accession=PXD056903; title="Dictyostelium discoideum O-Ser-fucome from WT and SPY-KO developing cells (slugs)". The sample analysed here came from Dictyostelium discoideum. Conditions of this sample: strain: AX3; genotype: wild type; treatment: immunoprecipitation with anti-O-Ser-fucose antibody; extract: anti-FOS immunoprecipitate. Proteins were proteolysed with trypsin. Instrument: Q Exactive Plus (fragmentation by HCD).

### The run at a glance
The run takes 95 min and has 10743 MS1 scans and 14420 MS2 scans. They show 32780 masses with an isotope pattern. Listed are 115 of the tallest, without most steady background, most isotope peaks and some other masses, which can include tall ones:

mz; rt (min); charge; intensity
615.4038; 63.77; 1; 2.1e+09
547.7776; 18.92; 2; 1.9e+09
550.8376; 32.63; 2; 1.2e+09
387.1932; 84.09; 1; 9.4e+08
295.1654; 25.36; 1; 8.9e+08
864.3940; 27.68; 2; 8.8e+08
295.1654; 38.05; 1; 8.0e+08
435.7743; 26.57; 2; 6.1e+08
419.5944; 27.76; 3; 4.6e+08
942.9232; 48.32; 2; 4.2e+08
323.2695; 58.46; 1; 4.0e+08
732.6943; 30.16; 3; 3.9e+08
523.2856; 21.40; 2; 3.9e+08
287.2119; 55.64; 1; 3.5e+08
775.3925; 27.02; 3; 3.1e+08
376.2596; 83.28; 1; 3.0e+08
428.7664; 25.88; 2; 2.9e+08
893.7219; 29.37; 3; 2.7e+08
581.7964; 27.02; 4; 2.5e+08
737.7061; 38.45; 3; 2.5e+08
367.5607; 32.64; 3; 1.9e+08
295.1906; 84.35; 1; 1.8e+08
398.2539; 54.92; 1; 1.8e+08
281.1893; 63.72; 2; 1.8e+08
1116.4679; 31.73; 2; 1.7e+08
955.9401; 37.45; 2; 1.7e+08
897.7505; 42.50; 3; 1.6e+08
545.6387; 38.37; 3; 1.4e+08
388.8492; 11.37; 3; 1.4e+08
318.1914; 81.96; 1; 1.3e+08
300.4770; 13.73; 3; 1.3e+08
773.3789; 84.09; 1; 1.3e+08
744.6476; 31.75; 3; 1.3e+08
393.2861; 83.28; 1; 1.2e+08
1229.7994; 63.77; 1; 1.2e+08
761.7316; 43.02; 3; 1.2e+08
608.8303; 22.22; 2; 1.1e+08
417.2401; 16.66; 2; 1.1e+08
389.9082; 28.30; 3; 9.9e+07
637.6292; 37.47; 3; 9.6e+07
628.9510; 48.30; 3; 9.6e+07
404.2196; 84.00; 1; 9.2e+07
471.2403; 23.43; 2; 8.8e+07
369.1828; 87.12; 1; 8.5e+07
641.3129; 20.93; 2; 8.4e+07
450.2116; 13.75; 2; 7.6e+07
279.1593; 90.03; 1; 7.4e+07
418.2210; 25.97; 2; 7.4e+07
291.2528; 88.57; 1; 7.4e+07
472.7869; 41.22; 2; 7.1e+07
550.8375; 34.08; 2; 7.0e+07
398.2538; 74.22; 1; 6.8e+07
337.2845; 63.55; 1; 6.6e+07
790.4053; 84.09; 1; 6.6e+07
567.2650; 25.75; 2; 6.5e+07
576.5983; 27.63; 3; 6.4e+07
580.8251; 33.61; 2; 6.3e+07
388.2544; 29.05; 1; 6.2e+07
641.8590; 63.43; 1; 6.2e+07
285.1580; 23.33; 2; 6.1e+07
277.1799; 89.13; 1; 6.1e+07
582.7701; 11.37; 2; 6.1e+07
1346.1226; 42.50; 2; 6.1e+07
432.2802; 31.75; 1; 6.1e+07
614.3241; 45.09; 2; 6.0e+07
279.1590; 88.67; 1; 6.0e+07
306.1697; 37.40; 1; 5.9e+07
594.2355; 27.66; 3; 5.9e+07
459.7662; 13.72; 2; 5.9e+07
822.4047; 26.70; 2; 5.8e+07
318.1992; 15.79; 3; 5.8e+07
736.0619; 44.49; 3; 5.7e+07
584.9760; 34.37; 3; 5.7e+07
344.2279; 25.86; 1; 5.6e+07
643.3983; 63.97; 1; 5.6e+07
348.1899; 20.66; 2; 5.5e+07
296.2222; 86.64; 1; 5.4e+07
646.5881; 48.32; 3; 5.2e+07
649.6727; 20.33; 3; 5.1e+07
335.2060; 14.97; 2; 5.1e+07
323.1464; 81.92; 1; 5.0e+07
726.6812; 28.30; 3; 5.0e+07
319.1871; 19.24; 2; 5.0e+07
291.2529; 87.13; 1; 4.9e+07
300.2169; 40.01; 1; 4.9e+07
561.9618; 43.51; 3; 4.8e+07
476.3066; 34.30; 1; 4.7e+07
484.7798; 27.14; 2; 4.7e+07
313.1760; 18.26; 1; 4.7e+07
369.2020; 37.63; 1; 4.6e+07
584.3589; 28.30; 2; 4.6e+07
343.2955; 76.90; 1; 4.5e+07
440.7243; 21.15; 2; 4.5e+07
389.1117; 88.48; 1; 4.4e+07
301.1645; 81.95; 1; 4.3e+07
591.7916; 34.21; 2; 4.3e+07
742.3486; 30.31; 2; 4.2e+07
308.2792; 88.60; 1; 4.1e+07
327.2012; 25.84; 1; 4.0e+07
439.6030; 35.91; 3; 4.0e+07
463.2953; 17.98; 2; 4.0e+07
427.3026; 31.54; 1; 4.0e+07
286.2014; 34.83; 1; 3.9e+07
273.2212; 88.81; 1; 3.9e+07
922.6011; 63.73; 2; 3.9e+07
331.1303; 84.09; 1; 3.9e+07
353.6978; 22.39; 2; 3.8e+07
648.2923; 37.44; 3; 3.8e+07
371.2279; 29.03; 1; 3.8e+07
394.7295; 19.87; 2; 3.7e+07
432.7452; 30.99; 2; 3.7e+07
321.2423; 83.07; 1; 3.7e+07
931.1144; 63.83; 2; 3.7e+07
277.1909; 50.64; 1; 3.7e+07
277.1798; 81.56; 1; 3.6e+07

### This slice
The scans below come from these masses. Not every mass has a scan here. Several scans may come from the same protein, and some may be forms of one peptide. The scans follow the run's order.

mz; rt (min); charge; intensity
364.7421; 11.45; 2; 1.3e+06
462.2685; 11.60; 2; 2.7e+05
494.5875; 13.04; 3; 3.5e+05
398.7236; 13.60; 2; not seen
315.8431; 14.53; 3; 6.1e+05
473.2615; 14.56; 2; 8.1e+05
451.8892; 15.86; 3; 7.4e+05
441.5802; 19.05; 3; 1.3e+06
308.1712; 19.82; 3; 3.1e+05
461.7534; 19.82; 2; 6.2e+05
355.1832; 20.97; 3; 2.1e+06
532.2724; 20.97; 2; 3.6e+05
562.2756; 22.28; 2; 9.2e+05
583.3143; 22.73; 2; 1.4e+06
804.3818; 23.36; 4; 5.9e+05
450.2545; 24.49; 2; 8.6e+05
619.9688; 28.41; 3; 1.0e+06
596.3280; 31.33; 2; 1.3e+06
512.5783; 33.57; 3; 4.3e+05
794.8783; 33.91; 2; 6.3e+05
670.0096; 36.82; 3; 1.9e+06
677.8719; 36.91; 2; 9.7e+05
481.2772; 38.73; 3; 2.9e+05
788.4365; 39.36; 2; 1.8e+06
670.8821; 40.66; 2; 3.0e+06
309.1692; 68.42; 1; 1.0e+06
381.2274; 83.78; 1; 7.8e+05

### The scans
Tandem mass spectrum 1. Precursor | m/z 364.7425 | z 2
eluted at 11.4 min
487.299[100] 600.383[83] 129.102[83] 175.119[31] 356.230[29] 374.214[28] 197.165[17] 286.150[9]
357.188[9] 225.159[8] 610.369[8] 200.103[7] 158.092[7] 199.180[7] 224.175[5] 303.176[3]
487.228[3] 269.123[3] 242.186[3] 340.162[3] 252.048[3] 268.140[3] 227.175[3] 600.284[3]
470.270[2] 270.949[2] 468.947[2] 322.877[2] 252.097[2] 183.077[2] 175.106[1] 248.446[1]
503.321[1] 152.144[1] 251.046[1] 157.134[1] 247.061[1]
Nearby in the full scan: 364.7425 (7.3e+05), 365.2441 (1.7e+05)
Proposed peptide: no reliable match

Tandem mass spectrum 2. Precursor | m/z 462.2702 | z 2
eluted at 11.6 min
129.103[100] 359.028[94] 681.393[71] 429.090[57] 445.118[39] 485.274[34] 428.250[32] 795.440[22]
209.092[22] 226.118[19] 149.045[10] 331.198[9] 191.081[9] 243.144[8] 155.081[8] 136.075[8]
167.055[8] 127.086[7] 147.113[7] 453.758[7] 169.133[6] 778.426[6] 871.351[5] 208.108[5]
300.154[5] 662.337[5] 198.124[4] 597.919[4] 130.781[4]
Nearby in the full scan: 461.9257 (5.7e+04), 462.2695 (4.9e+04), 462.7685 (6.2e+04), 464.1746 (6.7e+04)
Proposed peptide: KNPVGPPSK, 0.99
Annotated peaks: y1-H2O (129.103), y7 (681.393), y5 (485.274), y4 (428.250), y8 (795.440), b2-NH3 (226.118), y3 (331.198), b2 (243.144), y1 (147.113), precursor-NH3^2 (453.758)

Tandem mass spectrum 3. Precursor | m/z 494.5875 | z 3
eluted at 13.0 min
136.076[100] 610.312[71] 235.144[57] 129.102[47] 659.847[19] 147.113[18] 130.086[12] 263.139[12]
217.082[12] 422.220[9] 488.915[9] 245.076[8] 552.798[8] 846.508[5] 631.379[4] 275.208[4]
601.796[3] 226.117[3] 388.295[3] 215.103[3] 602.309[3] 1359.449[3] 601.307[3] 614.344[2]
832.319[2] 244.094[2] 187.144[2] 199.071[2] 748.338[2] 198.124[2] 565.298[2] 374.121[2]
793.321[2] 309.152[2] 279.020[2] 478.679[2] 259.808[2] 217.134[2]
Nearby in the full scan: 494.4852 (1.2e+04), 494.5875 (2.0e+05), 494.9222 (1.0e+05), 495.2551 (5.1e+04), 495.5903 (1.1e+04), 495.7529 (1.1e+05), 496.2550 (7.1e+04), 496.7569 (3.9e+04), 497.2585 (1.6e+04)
Proposed peptide: YVDEESKNEIKK, 0.99
Annotated peaks: Y immonium (136.076), y10^2 (610.312), a2 (235.144), y1-H2O (129.102), y11^2 (659.847), y1 (147.113), y1-NH3 (130.086), b2 (263.139), int(ES) (217.082), precursor-NH3^3 (488.915), int(DE) (245.076), y9^2 (552.798), y7 (846.508), y5 (631.379), y2 (275.208), y10-NH3^2 (601.796), y3 (388.295), int(VD) (215.103), y10-H2O^2 (601.307), int(NE) (244.094), int(ES-H2O) (199.071), int(DEE) (374.121)

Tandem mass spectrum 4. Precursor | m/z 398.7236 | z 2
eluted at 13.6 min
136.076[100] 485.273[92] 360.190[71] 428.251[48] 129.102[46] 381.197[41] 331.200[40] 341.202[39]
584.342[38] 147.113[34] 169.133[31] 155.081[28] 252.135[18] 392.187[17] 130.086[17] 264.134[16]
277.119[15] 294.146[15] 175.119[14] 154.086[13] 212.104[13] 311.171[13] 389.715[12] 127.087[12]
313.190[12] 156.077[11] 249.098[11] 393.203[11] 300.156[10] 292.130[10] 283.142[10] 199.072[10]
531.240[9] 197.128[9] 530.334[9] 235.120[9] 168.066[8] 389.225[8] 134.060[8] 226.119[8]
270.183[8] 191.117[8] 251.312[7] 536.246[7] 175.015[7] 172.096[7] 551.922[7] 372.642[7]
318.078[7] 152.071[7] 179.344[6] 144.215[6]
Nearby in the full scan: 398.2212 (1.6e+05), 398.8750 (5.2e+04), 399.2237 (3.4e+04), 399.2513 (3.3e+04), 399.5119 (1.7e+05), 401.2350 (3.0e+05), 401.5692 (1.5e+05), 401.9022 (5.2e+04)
Proposed peptide: NPVGPPSK as its M+1 isotope, 0.99
Annotated peaks: y5 (485.273), y4 (428.251), y1-H2O (129.102), y3 (331.200), y7^2 (341.202), y6 (584.342), y1 (147.113), int(GPP) (252.135), y1-NH3 (130.086), b3-NH3 (294.146), b2 (212.104), b3 (311.171), y3-H2O (313.190)

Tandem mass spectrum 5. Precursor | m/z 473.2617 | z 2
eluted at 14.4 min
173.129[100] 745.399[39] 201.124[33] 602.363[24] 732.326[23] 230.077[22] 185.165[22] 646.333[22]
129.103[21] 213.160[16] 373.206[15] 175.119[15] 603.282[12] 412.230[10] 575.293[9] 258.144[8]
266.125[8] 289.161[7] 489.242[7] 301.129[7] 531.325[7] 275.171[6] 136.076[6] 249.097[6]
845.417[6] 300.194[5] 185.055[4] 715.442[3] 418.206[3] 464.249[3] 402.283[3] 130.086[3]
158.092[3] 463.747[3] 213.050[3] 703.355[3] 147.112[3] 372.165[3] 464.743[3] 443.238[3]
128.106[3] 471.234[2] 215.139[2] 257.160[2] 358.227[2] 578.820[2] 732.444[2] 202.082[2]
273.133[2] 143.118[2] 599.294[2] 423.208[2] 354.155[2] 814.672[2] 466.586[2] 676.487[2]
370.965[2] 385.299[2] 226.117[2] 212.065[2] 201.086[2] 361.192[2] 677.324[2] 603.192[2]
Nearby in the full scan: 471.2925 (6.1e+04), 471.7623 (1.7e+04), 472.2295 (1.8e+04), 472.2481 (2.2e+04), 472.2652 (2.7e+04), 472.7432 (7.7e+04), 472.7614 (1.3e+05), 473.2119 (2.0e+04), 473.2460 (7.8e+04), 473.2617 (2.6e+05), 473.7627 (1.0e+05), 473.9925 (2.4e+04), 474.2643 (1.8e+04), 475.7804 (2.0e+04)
Proposed peptide: SIVAYHQK, 0.99
Annotated peaks: a2 (173.129), y6 (745.399), b2 (201.124), y5 (646.333), y1-H2O (129.103), y6^2 (373.206), y3 (412.230), y4 (575.293), y2-NH3 (258.144), int(HQ) (266.125), int(YH) (301.129), y2 (275.171), Y immonium (136.076), b3 (300.194), y1-NH3 (130.086), y1 (147.112), int(AYH) (372.165), precursor-NH3^2 (464.743), int(VAYH) (471.234), y2-H2O (257.160), int(YH-CO) (273.133)
Probably co-isolated: VLENAEGGR/2 at m/z 472.74, with y1 (175.119), b2 (213.160), y3 (289.161), y4 (418.206), y5 (489.242), y6 (603.282), y7 (732.326), y8 (845.417)

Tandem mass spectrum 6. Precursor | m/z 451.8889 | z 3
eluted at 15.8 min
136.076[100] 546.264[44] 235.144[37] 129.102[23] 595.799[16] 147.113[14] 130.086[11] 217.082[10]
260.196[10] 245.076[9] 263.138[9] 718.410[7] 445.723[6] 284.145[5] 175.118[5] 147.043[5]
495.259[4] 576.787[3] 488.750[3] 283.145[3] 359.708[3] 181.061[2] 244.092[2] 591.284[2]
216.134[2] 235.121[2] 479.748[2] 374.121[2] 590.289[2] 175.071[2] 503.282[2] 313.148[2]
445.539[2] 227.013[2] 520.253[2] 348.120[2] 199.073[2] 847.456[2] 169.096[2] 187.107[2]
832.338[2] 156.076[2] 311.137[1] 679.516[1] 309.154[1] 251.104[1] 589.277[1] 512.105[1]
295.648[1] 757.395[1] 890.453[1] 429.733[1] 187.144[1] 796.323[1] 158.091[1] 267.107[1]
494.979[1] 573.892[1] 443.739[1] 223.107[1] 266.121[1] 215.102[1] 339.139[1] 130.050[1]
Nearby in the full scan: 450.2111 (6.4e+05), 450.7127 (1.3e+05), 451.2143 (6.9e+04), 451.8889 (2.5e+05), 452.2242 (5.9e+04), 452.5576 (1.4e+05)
Compared with scan 3, this peptide measures about 128.10 Da lighter. Shared peaks include that scan's b2 and y1. Moved by the same mass, divided by the ion's charge: that scan's y3 to 260.196 (y2 here), y5 to 503.282 (y4 here), y7 to 718.410 (y6 here), y9^2 to 488.750 (y8^2 here), y10^2 to 546.264 (y9^2 here).
Proposed peptide: YVDEESKNEIK, 0.99
Annotated peaks: Y immonium (136.076), y9^2 (546.264), a2 (235.144), y1-H2O (129.102), y10^2 (595.799), y1 (147.113), y1-NH3 (130.086), int(ES) (217.082), y2 (260.196), int(DE) (245.076), b2 (263.138), y6 (718.410), y8^2 (488.750), y6^2 (359.708), int(NE) (244.092), int(SK) (216.134), y8-H2O^2 (479.748), int(DEE) (374.121), y4 (503.282), int(ES-H2O) (199.073), y7 (847.456), int(VD-CO) (187.107), int(VD) (215.102)

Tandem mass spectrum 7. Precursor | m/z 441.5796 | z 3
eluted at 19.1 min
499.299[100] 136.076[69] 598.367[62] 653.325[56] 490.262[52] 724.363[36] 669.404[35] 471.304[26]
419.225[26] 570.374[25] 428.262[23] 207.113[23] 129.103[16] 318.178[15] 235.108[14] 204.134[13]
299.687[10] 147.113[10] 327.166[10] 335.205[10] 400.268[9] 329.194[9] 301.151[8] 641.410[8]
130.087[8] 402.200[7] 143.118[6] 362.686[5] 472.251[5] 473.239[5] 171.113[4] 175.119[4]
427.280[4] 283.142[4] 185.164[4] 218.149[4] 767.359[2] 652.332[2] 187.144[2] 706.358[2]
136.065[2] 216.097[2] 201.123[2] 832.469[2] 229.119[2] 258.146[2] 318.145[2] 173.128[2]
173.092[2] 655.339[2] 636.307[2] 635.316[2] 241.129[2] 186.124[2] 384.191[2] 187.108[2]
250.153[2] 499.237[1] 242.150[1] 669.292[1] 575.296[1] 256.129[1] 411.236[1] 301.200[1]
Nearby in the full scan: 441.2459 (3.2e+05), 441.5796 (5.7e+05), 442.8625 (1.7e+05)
Proposed peptide: RTAVAVAYATNGK as its M+1 isotope, 0.99
Annotated peaks: b5 (499.299), Y immonium (136.076), b6 (598.367), y6 (653.325), y5 (490.262), y7 (724.363), b7 (669.404), a5 (471.304), y4 (419.225), a6 (570.374), b4 (428.262), int(AY-CO) (207.113), y1-H2O (129.103), y3 (318.178), int(AY) (235.108), y2 (204.134), b6^2 (299.687), y1 (147.113), y6^2 (327.166), b7^2 (335.205), a4 (400.268), b3 (329.194), y3-NH3 (301.151), a7 (641.410), y1-NH3 (130.087), y4-NH3 (402.200), int(AV-CO) (143.118), y7^2 (362.686), y5-H2O (472.251), y5-NH3 (473.239), int(AV) (171.113), y7-H2O (706.358), int(TN) (216.097), b8 (832.469), int(TA) (173.092), y6-H2O (635.316), b2-NH3 (241.129), y2-H2O (186.124), y2-NH3 (187.108), b5^2 (250.153), int(AVA) (242.150), b4-NH3 (411.236), a3 (301.200)

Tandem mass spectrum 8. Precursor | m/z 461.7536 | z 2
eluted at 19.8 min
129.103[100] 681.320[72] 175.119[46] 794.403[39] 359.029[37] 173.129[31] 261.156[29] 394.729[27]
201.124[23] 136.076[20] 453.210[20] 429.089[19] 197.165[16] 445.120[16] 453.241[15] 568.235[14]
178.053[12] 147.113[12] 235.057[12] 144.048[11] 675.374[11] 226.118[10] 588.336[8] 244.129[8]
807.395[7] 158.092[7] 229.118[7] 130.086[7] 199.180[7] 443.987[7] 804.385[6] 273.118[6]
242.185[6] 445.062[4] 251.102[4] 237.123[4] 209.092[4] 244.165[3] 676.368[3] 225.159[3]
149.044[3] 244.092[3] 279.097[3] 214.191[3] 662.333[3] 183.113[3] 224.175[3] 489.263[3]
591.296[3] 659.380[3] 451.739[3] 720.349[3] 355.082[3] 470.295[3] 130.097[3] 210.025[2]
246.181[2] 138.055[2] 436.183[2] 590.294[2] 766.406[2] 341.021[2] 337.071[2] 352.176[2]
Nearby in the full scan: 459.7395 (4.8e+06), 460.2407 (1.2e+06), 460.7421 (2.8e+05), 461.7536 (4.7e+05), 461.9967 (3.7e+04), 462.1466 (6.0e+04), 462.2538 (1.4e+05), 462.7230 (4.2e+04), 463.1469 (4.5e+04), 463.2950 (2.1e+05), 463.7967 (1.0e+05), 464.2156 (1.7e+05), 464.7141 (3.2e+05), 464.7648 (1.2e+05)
Proposed peptide: KILDYDR, 0.99
Annotated peaks: y5 (681.320), y1 (175.119), y6 (794.403), Y immonium (136.076), y3 (453.210), precursor-NH3^2 (453.241), y4 (568.235), y1-NH3 (158.092), y2-NH3 (273.118), b2 (242.185), b2-NH3 (225.159), a2 (214.191), b2-H2O (224.175), b4 (470.295), y3-NH3 (436.183)

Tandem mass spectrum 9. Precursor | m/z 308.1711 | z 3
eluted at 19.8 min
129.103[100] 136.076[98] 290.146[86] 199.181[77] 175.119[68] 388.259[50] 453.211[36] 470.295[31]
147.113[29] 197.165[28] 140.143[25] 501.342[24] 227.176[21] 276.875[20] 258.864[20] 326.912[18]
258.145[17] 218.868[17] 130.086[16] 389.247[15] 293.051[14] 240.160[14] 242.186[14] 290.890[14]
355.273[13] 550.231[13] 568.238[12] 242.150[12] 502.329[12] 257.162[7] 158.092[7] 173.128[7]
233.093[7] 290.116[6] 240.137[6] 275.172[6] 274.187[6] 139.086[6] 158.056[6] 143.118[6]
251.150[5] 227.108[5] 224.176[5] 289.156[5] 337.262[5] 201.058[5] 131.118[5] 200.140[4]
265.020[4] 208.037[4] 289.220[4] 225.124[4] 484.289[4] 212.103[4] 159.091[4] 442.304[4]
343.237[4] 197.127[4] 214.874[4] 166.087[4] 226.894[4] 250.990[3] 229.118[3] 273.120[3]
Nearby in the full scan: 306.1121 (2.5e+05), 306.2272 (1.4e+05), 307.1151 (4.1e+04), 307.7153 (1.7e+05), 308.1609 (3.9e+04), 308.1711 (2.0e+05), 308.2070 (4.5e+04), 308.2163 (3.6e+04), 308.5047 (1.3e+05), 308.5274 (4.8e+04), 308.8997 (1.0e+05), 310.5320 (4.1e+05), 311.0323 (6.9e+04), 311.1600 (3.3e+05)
Same neutral mass as scan 8, in a different charge state and at about the same time. Shared peaks include that scan's b2, b4, y1, y3 and y4.
Proposed peptide: KILDYDR, 0.99
Annotated peaks: Y immonium (136.076), y2 (290.146), y1 (175.119), y3 (453.211), b4 (470.295), b2 (242.186), b3 (355.273), y4-H2O (550.231), y4 (568.238), y1-NH3 (158.092), y3^2 (227.108), b2-H2O (224.176), b3-H2O (337.262), a4 (442.304), y2-NH3 (273.120)

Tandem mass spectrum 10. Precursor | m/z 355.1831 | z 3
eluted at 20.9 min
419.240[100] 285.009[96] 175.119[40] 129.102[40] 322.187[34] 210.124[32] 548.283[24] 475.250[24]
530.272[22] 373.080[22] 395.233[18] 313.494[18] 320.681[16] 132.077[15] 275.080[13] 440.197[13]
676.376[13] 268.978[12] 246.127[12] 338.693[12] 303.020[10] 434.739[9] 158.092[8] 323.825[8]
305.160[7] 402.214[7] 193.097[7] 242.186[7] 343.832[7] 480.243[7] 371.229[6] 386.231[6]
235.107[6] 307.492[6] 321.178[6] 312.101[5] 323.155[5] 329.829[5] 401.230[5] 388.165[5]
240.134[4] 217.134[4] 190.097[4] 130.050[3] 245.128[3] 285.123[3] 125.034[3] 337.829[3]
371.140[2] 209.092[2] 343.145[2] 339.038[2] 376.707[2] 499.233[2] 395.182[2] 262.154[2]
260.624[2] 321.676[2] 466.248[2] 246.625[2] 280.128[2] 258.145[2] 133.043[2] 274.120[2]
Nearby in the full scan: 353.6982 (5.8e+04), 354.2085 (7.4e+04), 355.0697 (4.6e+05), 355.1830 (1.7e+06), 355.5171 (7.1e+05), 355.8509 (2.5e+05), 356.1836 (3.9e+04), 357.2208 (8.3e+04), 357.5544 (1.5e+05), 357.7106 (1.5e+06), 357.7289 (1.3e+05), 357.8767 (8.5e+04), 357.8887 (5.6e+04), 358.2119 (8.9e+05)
Proposed peptide: NC(cam)LKEPFR, 0.99
Annotated peaks: y3 (419.240), y1 (175.119), y2 (322.187), y3^2 (210.124), y4 (548.283), y7^2 (475.250), y4-H2O (530.272), y6^2 (395.233), b2 (275.080), y5 (676.376), int(C(cam)L-CO) (246.127), y5^2 (338.693), y1-NH3 (158.092), y2-NH3 (305.160), y3-NH3 (402.214), int(LK) (242.186), int(LKE) (371.229), y6-H2O^2 (386.231), b5^2 (323.155), y3-H2O (401.230), b3 (388.165), int(KE-H2O) (240.134), int(PF-CO) (217.134), int(PF) (245.128), b3-NH3 (371.140), b4-NH3 (499.233), y7-H2O^2 (466.248), int(KE) (258.145), C(cam) immonium (133.043), int(C(cam)L) (274.120)

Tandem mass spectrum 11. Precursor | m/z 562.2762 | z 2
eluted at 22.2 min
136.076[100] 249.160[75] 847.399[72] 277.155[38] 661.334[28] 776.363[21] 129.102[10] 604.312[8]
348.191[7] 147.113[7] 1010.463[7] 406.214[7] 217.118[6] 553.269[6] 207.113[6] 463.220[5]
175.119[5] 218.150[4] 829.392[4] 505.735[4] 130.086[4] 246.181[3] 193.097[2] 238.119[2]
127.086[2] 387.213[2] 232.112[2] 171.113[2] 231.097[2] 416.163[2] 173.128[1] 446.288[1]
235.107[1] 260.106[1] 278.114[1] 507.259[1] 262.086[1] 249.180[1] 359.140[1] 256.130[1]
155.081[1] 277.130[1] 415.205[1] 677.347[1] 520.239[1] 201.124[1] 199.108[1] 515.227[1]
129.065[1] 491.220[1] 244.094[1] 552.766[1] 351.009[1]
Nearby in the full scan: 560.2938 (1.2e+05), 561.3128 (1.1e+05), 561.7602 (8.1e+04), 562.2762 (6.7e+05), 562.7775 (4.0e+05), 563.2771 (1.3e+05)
Proposed peptide: LYADGPTC(cam)VK, 0.99
Annotated peaks: Y immonium (136.076), a2 (249.160), y8 (847.399), b2 (277.155), y6 (661.334), y7 (776.363), y1-H2O (129.102), y5 (604.312), b3 (348.191), y1 (147.113), y9 (1010.463), y3 (406.214), precursor-H2O^2 (553.269), int(YA-CO) (207.113), b4 (463.220), y8-H2O (829.392), y9^2 (505.735), y1-NH3 (130.086), y2 (246.181), int(GPT-H2O) (238.119), int(GP-CO) (127.086), int(C(cam)V-CO) (232.112), int(PT-CO) (171.113), int(GPTC(cam)) (416.163), int(YA) (235.107), int(C(cam)V) (260.106), y4 (507.259), int(TC(cam)) (262.086), int(PTC(cam)) (359.140), int(GPT) (256.130), int(GP) (155.081), b5 (520.239), int(PT) (199.108), int(ADG) (244.094)

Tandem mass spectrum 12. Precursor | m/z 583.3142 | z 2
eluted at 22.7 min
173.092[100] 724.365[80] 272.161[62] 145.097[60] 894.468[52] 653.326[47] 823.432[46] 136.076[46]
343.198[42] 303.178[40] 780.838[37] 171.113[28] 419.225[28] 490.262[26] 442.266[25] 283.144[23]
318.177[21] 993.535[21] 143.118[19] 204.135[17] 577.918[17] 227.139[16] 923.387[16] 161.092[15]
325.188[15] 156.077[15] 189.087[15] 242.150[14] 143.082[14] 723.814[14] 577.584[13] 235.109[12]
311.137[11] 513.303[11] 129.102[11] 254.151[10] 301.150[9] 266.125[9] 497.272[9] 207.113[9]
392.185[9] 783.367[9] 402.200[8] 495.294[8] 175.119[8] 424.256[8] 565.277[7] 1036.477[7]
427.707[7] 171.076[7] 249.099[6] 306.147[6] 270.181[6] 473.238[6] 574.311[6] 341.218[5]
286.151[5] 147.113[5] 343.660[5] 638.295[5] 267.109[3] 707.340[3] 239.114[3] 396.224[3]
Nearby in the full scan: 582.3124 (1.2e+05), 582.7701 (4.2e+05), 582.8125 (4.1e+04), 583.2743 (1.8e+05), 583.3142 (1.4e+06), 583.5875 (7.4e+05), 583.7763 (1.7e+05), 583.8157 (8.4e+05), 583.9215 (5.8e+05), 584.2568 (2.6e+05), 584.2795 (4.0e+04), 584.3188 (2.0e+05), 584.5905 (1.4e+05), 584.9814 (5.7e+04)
Proposed peptide: TAVAVAYATNGK, 0.99
Annotated peaks: b2 (173.092), y7 (724.365), b3 (272.161), a2 (145.097), y9 (894.468), y6 (653.326), y8 (823.432), Y immonium (136.076), b4 (343.198), int(AV) (171.113), y4 (419.225), y5 (490.262), b5 (442.266), y3 (318.177), y10 (993.535), int(AV-CO) (143.118), y2 (204.135), b4-H2O (325.188), int(AVA) (242.150), int(AY) (235.109), b6 (513.303), y1-H2O (129.102), b3-H2O (254.151), y3-NH3 (301.150), y10^2 (497.272), int(AY-CO) (207.113), y4-NH3 (402.200), b6-H2O (495.294), b5-H2O (424.256), int(AYA) (306.147), int(VAV) (270.181), y5-NH3 (473.238), precursor-H2O^2 (574.311), int(AVAV) (341.218), y1 (147.113), y7-NH3 (707.340)

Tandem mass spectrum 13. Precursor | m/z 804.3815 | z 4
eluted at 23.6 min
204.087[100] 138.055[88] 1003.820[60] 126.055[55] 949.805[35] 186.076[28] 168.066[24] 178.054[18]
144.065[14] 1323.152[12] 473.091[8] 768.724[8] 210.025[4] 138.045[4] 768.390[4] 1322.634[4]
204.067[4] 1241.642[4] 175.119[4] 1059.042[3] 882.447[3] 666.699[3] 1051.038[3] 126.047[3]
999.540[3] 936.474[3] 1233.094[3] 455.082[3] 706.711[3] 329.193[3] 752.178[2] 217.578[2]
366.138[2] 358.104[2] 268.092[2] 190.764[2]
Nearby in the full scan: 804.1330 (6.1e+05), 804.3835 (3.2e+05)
Proposed peptide: unidentified

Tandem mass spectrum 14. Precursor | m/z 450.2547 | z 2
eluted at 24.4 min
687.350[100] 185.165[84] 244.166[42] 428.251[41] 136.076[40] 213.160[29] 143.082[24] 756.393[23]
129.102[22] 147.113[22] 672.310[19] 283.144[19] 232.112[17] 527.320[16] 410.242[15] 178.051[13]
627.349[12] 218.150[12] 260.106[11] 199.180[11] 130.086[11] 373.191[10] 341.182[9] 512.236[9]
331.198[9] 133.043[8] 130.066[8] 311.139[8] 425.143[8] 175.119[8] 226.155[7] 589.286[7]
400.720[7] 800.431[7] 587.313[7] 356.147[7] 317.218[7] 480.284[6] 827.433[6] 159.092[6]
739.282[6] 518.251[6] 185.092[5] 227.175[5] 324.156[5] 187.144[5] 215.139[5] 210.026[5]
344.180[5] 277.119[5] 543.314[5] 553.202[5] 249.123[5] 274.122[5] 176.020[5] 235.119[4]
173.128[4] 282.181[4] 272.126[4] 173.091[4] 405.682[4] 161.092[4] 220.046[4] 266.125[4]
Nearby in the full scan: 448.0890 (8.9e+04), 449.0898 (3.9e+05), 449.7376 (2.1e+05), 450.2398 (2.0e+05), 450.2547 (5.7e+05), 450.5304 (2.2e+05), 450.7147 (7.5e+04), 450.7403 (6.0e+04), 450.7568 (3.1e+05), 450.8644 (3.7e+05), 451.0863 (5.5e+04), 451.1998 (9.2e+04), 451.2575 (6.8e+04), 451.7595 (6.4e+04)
Proposed peptide: VIC(cam)VPSPK, 0.99
Annotated peaks: y6 (687.350), a2 (185.165), y2 (244.166), y4 (428.251), b2 (213.160), y1-H2O (129.102), y1 (147.113), int(C(cam)V-CO) (232.112), y5 (527.320), y4-H2O (410.242), int(C(cam)V) (260.106), y1-NH3 (130.086), b3 (373.191), y3 (331.198), C(cam) immonium (133.043), y2-H2O (226.155), y7^2 (400.720), y7 (800.431), int(PS) (185.092), y6^2 (344.180), int(IC(cam)) (274.122)

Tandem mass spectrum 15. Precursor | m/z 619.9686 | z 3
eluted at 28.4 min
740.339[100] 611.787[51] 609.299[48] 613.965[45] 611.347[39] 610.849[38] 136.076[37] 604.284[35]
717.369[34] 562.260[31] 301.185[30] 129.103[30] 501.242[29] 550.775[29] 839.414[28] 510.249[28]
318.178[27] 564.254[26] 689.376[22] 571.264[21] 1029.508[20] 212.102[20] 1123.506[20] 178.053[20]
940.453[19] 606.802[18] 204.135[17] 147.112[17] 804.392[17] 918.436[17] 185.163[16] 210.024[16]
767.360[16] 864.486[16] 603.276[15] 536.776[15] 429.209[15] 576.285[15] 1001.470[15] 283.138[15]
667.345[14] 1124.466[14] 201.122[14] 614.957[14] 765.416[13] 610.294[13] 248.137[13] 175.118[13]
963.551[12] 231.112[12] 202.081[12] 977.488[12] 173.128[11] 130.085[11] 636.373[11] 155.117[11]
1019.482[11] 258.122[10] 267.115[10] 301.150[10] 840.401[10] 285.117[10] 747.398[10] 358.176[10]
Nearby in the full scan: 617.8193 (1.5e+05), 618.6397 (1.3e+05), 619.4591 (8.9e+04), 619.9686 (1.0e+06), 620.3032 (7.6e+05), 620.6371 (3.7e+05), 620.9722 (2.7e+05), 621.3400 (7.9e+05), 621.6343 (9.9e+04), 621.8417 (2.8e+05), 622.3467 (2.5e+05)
Proposed peptide: NREGFISNTVMYQNGK, 0.99
Annotated peaks: y6 (740.339), y5 (609.299), precursor-H2O^3 (613.965), Y immonium (136.076), b5 (604.284), b6 (717.369), y10-H2O^2 (562.260), y1-H2O (129.103), b9-H2O^2 (501.242), b10-H2O^2 (550.775), y7 (839.414), b9^2 (510.249), y3 (318.178), a6 (689.376), y10^2 (571.264), y10-H2O (1123.506), y8 (940.453), y2 (204.135), y1 (147.112), b7 (804.392), b8 (918.436), y4-NH3 (429.209), a5 (576.285), b9-H2O (1001.470), int(IS) (201.122), int(SN) (202.081), int(IS-CO) (173.128), y1-NH3 (130.085), b9 (1019.482), y3-NH3 (301.150)

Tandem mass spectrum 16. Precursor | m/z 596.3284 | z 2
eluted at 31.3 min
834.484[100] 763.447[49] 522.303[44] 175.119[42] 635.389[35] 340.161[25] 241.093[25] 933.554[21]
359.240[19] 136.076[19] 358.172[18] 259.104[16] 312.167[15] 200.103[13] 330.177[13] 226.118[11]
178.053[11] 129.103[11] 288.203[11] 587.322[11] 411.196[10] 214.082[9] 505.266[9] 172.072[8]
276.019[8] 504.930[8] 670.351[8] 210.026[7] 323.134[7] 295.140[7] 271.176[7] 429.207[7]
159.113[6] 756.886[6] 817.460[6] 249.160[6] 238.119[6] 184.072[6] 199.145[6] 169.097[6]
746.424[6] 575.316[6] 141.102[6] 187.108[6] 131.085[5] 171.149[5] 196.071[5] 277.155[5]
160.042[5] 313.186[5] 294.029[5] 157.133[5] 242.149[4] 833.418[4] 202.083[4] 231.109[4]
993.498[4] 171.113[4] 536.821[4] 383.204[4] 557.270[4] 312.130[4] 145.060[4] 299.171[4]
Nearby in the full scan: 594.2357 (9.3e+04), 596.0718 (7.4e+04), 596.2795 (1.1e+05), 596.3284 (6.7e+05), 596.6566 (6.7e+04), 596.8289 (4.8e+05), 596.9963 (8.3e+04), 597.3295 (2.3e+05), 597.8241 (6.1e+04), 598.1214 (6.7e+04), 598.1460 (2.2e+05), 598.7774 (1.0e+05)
Proposed peptide: GGGSVAQIYAIR, 0.99
Annotated peaks: y7 (834.484), y6 (763.447), y4 (522.303), y1 (175.119), y5 (635.389), b5-H2O (340.161), b4-H2O (241.093), y8 (933.554), y3 (359.240), Y immonium (136.076), b5 (358.172), b4 (259.104), int(AQ) (200.103), a5 (330.177), y2 (288.203), precursor-H2O^2 (587.322), b6-H2O (411.196), b3 (172.072), b8 (670.351), y2-NH3 (271.176), b6 (429.207), int(SV-CO) (159.113), y7-NH3 (817.460), int(IY-CO) (249.160), int(GGS-H2O) (184.072), int(SV-H2O) (169.097), y6-NH3 (746.424), int(SV) (187.108), int(IY) (277.155), int(AQI) (313.186), int(QI) (242.149), b9 (833.418), int(GGS) (202.083), a4 (231.109), int(VA) (171.113), b7 (557.270), int(GS) (145.060), int(VAQ) (299.171)

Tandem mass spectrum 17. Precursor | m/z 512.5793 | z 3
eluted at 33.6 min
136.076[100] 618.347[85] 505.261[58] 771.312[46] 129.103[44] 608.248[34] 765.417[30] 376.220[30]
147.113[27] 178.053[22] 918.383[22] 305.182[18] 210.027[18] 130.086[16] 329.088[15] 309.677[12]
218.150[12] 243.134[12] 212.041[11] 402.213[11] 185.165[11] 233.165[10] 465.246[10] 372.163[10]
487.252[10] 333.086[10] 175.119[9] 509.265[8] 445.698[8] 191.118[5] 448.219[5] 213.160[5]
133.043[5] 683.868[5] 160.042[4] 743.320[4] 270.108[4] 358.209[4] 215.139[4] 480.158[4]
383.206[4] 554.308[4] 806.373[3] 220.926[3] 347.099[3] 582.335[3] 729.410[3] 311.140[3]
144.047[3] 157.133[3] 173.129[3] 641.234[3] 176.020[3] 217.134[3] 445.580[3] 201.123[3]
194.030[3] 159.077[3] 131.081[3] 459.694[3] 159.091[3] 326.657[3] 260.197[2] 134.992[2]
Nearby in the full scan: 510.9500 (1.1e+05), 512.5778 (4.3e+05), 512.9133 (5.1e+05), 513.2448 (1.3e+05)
Proposed peptide: KFGDC(cam)YFLEASAK, 0.99
Annotated peaks: Y immonium (136.076), y6 (618.347), y5 (505.261), b6 (771.312), y1-H2O (129.103), b5 (608.248), y7 (765.417), y4 (376.220), y1 (147.113), b7 (918.383), y3 (305.182), y1-NH3 (130.086), y6^2 (309.677), y2 (218.150), int(LE) (243.134), y5-H2O (487.252), int(GDC(cam)) (333.086), b4 (448.219), C(cam) immonium (133.043), a6 (743.320), y4-H2O (358.209), int(LE-CO) (215.139), int(FGDC(cam)) (480.158), y7^2 (383.206), int(YF) (311.140), y2-NH3 (201.123), int(AS) (159.077), int(AS-CO) (131.081), b7^2 (459.694)

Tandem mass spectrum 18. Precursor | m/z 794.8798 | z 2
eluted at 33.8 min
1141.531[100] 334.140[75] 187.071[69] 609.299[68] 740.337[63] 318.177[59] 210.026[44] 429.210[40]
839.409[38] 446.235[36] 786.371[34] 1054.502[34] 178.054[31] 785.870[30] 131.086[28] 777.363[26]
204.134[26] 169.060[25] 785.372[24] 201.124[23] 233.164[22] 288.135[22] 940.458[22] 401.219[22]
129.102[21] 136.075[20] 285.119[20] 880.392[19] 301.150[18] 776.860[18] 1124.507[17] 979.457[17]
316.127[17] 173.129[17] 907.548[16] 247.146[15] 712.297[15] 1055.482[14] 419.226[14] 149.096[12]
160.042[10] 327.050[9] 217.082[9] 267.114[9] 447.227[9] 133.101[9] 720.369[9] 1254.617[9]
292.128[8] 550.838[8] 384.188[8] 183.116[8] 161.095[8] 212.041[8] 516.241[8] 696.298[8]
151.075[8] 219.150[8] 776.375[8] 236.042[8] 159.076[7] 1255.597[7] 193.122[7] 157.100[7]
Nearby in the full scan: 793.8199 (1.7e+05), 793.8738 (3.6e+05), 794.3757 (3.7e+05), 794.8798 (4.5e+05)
Proposed peptide: EGFISNTVMYQNGK as its M+1 isotope, 0.99
Annotated peaks: y10 (1141.531), b3 (334.140), b2 (187.071), y5 (609.299), y6 (740.337), y3 (318.177), b4-H2O (429.210), y7 (839.409), y4 (446.235), precursor-NH3^2 13C (786.371), y9 (1054.502), precursor-NH3^2 (785.870), y2 (204.134), b2-H2O (169.060), precursor-H2O^2 (785.372), int(IS) (201.124), y8 (940.458), y1-H2O (129.102), Y immonium (136.075), y3-NH3 (301.150), b10-H2O (1124.507), b9 (979.457), b3-H2O (316.127), int(IS-CO) (173.129), b4 (447.227), y11 (1254.617), int(YQ) (292.128), b5-H2O (516.241), a2 (159.076)

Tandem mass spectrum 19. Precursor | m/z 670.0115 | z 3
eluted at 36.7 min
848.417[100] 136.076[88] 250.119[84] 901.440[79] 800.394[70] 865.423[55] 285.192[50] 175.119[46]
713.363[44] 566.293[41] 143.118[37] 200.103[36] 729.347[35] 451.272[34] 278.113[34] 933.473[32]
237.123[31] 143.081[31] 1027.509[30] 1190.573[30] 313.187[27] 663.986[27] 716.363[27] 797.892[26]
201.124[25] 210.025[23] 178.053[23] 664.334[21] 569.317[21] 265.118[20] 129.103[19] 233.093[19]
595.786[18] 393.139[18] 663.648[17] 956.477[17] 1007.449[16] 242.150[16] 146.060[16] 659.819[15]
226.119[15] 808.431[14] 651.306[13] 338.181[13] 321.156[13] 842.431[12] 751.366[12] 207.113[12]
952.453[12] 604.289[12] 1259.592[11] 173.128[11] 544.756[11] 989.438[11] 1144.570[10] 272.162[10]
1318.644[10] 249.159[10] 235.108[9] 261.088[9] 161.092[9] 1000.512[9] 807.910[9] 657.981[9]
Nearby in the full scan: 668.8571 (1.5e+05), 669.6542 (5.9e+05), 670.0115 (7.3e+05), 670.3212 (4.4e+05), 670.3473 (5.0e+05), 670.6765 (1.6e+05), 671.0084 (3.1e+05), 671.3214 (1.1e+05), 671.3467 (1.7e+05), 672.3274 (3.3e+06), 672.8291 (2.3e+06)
Proposed peptide: AAGITYLQYANIC(cam)GTHVR, 0.90
Annotated peaks: y14^2 (848.417), Y immonium (136.076), a4 (285.192), y1 (175.119), b3 (200.103), y6 (729.347), y16^2 (933.473), b2 (143.081), y9 (1027.509), y10 (1190.573), b4 (313.187), y12^2 (716.363), y13^2 (797.892), precursor-NH3^3 (664.334), y5 (569.317), y10^2 (595.786), y8 (956.477), int(AGI) (242.150), y11^2 (659.819), y11-NH3^2 (651.306), y7 (842.431), int(GIT) (272.162), y11 (1318.644)
Probably co-isolated: NYDLNKDGSVTSFDIYR/3 at m/z 669.65, with b2 (278.113), y2 (338.181), b3 (393.139), y4 (566.293), y5 (713.363), y6 (800.394), y7 (901.440), y8 (1000.512), b9 (1007.449), y10 (1144.570), y11 (1259.592)

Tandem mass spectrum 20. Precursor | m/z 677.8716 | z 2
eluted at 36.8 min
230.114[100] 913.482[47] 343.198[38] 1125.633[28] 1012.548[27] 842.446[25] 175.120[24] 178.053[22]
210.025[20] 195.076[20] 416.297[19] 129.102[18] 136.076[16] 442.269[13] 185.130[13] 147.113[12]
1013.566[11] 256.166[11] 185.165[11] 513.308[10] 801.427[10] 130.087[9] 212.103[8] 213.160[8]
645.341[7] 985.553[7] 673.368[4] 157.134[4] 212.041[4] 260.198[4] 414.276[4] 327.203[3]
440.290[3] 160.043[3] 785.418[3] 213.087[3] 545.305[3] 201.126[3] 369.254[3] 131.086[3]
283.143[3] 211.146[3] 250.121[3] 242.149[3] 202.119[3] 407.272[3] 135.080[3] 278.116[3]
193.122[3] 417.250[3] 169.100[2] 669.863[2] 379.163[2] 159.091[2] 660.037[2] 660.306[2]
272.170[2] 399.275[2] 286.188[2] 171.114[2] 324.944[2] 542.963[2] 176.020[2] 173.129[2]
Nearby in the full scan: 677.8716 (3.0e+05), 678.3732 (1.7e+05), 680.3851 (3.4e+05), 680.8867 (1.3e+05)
Proposed peptide: TQLVAGTNYFIK, 0.99
Annotated peaks: b2 (230.114), y8 (913.482), b3 (343.198), y10 (1125.633), y9 (1012.548), y7 (842.446), y1-H2O (129.102), Y immonium (136.076), b4 (442.269), y1 (147.113), int(LV-CO) (185.165), b5 (513.308), y1-NH3 (130.087), b2-H2O (212.103), int(LV) (213.160), y2 (260.198), a4 (414.276), b8 (785.418), b2-NH3 (213.087), int(NY-CO) (250.121), int(QL) (242.149), a2 (202.119), y3 (407.272), int(NY) (278.116), int(TNY) (379.163), int(VA) (171.114)
Probably co-isolated: LAALALQQQLER/2 at m/z 677.40, with y1 (175.120), b2 (185.130), b3 (256.166), b4 (369.254), y3 (417.250), b5 (440.290), y4 (545.305), y5 (673.368), y6 (801.427), y8 (985.553)

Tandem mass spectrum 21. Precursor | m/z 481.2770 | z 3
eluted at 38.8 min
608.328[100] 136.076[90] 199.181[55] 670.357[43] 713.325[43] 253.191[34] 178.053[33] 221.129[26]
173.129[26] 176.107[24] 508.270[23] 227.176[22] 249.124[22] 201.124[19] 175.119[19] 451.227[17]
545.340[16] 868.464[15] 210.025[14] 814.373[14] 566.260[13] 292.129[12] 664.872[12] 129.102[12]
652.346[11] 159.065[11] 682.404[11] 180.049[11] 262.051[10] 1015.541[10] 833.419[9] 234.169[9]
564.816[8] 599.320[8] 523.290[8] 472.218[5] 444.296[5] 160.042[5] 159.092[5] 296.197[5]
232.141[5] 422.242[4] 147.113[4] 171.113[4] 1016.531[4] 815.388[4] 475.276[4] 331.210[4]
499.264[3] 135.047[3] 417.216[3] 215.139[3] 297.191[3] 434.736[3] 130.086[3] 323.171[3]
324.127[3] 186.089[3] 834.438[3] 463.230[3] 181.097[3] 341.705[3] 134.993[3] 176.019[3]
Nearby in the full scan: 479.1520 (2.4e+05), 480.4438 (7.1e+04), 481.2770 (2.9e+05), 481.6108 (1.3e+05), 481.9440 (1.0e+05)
Proposed peptide: IISLFGEHTIVGR, 0.99
Annotated peaks: y11^2 (608.328), a2 (199.181), y9^2 (508.270), b2 (227.176), y1 (175.119), y5 (545.340), y8 (868.464), y12^2 (664.872), y6 (682.404), y9 (1015.541), y10^2 (564.816), y11-H2O^2 (599.320), y4 (444.296), b3-H2O (296.197), y2 (232.141), precursor-H2O^3 (475.276), y3 (331.210), y9-H2O^2 (499.264), y8^2 (434.736), y6^2 (341.705)

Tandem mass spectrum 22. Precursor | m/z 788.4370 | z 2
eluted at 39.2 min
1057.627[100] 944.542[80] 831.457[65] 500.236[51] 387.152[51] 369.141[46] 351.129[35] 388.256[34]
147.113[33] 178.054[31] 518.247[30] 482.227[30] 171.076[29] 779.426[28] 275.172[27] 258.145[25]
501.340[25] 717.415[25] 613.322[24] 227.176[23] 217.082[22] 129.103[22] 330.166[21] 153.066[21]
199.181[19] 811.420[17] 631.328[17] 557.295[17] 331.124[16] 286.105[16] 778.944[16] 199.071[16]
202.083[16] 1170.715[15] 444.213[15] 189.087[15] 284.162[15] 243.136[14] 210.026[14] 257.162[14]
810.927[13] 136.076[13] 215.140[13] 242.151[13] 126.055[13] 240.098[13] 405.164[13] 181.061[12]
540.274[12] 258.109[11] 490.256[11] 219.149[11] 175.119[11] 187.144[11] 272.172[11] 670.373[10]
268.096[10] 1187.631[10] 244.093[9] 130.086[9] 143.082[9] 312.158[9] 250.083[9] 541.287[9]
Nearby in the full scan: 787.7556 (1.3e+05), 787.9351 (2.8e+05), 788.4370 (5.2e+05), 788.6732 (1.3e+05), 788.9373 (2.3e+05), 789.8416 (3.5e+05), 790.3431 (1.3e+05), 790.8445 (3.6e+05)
Proposed peptide: ESSTIILNSELLQK as its M+1 isotope, 0.99
Annotated peaks: y9 (1057.627), y8 (944.542), y7 (831.457), b5-H2O (500.236), b4-H2O (387.152), y3 (388.256), y1 (147.113), b5 (518.247), precursor-NH3^2 (779.426), y2 (275.172), y2-NH3 (258.145), y4 (501.340), y6 (717.415), b6-H2O (613.322), int(II) (227.176), b2 (217.082), y1-H2O (129.103), int(SEL) (330.166), int(II-CO) (199.181), b6 (631.328), int(NSE) (331.124), b3-H2O (286.105), b2-H2O (199.071), int(NS) (202.083), y10 (1170.715), int(LNSE) (444.213), a2 (189.087), int(EL) (243.136), y2-H2O (257.162), int(TI) (215.140), int(LQ) (242.151), b4 (405.164), int(TI-CO) (187.144), y1-NH3 (130.086), int(SEL-H2O) (312.158)

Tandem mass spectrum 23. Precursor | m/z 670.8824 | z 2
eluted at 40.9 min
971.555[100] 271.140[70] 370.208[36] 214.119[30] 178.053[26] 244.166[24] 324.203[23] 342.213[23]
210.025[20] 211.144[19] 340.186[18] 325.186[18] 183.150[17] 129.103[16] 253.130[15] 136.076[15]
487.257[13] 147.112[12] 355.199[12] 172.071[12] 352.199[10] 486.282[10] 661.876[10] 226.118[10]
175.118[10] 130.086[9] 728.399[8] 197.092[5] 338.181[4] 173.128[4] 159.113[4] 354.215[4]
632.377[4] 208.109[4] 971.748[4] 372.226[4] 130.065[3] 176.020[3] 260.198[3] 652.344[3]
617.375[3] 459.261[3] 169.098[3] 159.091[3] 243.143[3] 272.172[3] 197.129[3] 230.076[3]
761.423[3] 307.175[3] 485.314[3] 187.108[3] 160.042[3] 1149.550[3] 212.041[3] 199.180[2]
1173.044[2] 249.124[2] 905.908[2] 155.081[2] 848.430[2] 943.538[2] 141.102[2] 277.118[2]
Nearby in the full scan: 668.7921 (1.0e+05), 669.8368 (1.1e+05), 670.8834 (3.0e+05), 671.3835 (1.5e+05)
Proposed peptide: VNGVPLEFIQPK, 0.99
Annotated peaks: y8 (971.555), b3 (271.140), b4 (370.208), b2 (214.119), y2 (244.166), a4 (342.213), int(PL) (211.144), int(PLE) (340.186), int(PL-CO) (183.150), y1-H2O (129.103), b3-H2O (253.130), int(PLEF) (487.257), y1 (147.112), y3-NH3 (355.199), int(NG) (172.071), b4-H2O (352.199), y8^2 (486.282), precursor-H2O^2 (661.876), int(QP) (226.118), y1-NH3 (130.086), int(PLEFIQ) (728.399), b2-NH3 (197.092), y3-H2O (354.215), y5 (632.377), y3 (372.226), a3 (243.143), int(VP) (197.129), y6 (761.423), int(EF-CO) (249.124), int(EF) (277.118)

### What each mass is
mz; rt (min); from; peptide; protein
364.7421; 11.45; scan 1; not assigned; -
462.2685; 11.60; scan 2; KNPVGPPSK; rapA
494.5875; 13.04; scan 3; YVDEESKNEIKK; rps16
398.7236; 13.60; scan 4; NPVGPPSK as its M+1 isotope; rapA
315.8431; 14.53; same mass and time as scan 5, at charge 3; SIVAYHQK; rps16
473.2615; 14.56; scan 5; SIVAYHQK; rps16
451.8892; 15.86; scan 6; YVDEESKNEIK; rps16
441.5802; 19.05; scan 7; RTAVAVAYATNGK as its M+1 isotope; rps16
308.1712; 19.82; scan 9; KILDYDR; rps16
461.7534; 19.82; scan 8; KILDYDR; rps16
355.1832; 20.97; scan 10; NC(cam)LKEPFR; atp5f1e
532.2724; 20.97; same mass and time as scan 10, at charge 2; NC(cam)LKEPFR; atp5f1e
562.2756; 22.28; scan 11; LYADGPTC(cam)VK; cotB
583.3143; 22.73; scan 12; TAVAVAYATNGK; rps16
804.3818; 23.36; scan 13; not assigned; -
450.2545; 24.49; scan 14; VIC(cam)VPSPK; cotB
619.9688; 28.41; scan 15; NREGFISNTVMYQNGK; atp5f1e
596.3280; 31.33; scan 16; GGGSVAQIYAIR; rps16
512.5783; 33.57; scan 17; KFGDC(cam)YFLEASAK; rapA
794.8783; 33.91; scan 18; EGFISNTVMYQNGK as its M+1 isotope; atp5f1e
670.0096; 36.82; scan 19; AAGITYLQYANIC(cam)GTHVR; atp5f1e
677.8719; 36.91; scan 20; TQLVAGTNYFIK; cpiA
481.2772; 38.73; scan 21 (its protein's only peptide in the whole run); IISLFGEHTIVGR; sodA (rests on one peptide)
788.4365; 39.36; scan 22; ESSTIILNSELLQK as its M+1 isotope; atp5f1e
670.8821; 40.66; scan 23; VNGVPLEFIQPK; rps16
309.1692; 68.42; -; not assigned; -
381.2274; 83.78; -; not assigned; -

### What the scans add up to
- Scans 2, 4 and 17: 3 peptides of Ras-related protein rapA (rapA, P18613). These scans cover residues 139-151 and 170-178 of its 186 residues.
- Scans 3, 5, 6, 7, 8, 9, 12, 16 and 23: 8 peptides of Small ribosomal subunit protein uS9 (rps16, Q54Q51). These scans cover residues 18-30, 35-46, 75-86 and 92-118 of its 147 residues.
- Scans 10, 15, 18, 19 and 22: 5 peptides of ATP synthase F(1) complex subunit epsilon, mitochondrial (atp5f1e, Q75JK6). These scans cover residues 8-33 and 38-67 of its 74 residues.
- Scans 11 and 14: 2 peptides of Spore coat protein SP70 (cotB, P15269). These scans cover residues 349-356 and 372-381 of its 537 residues.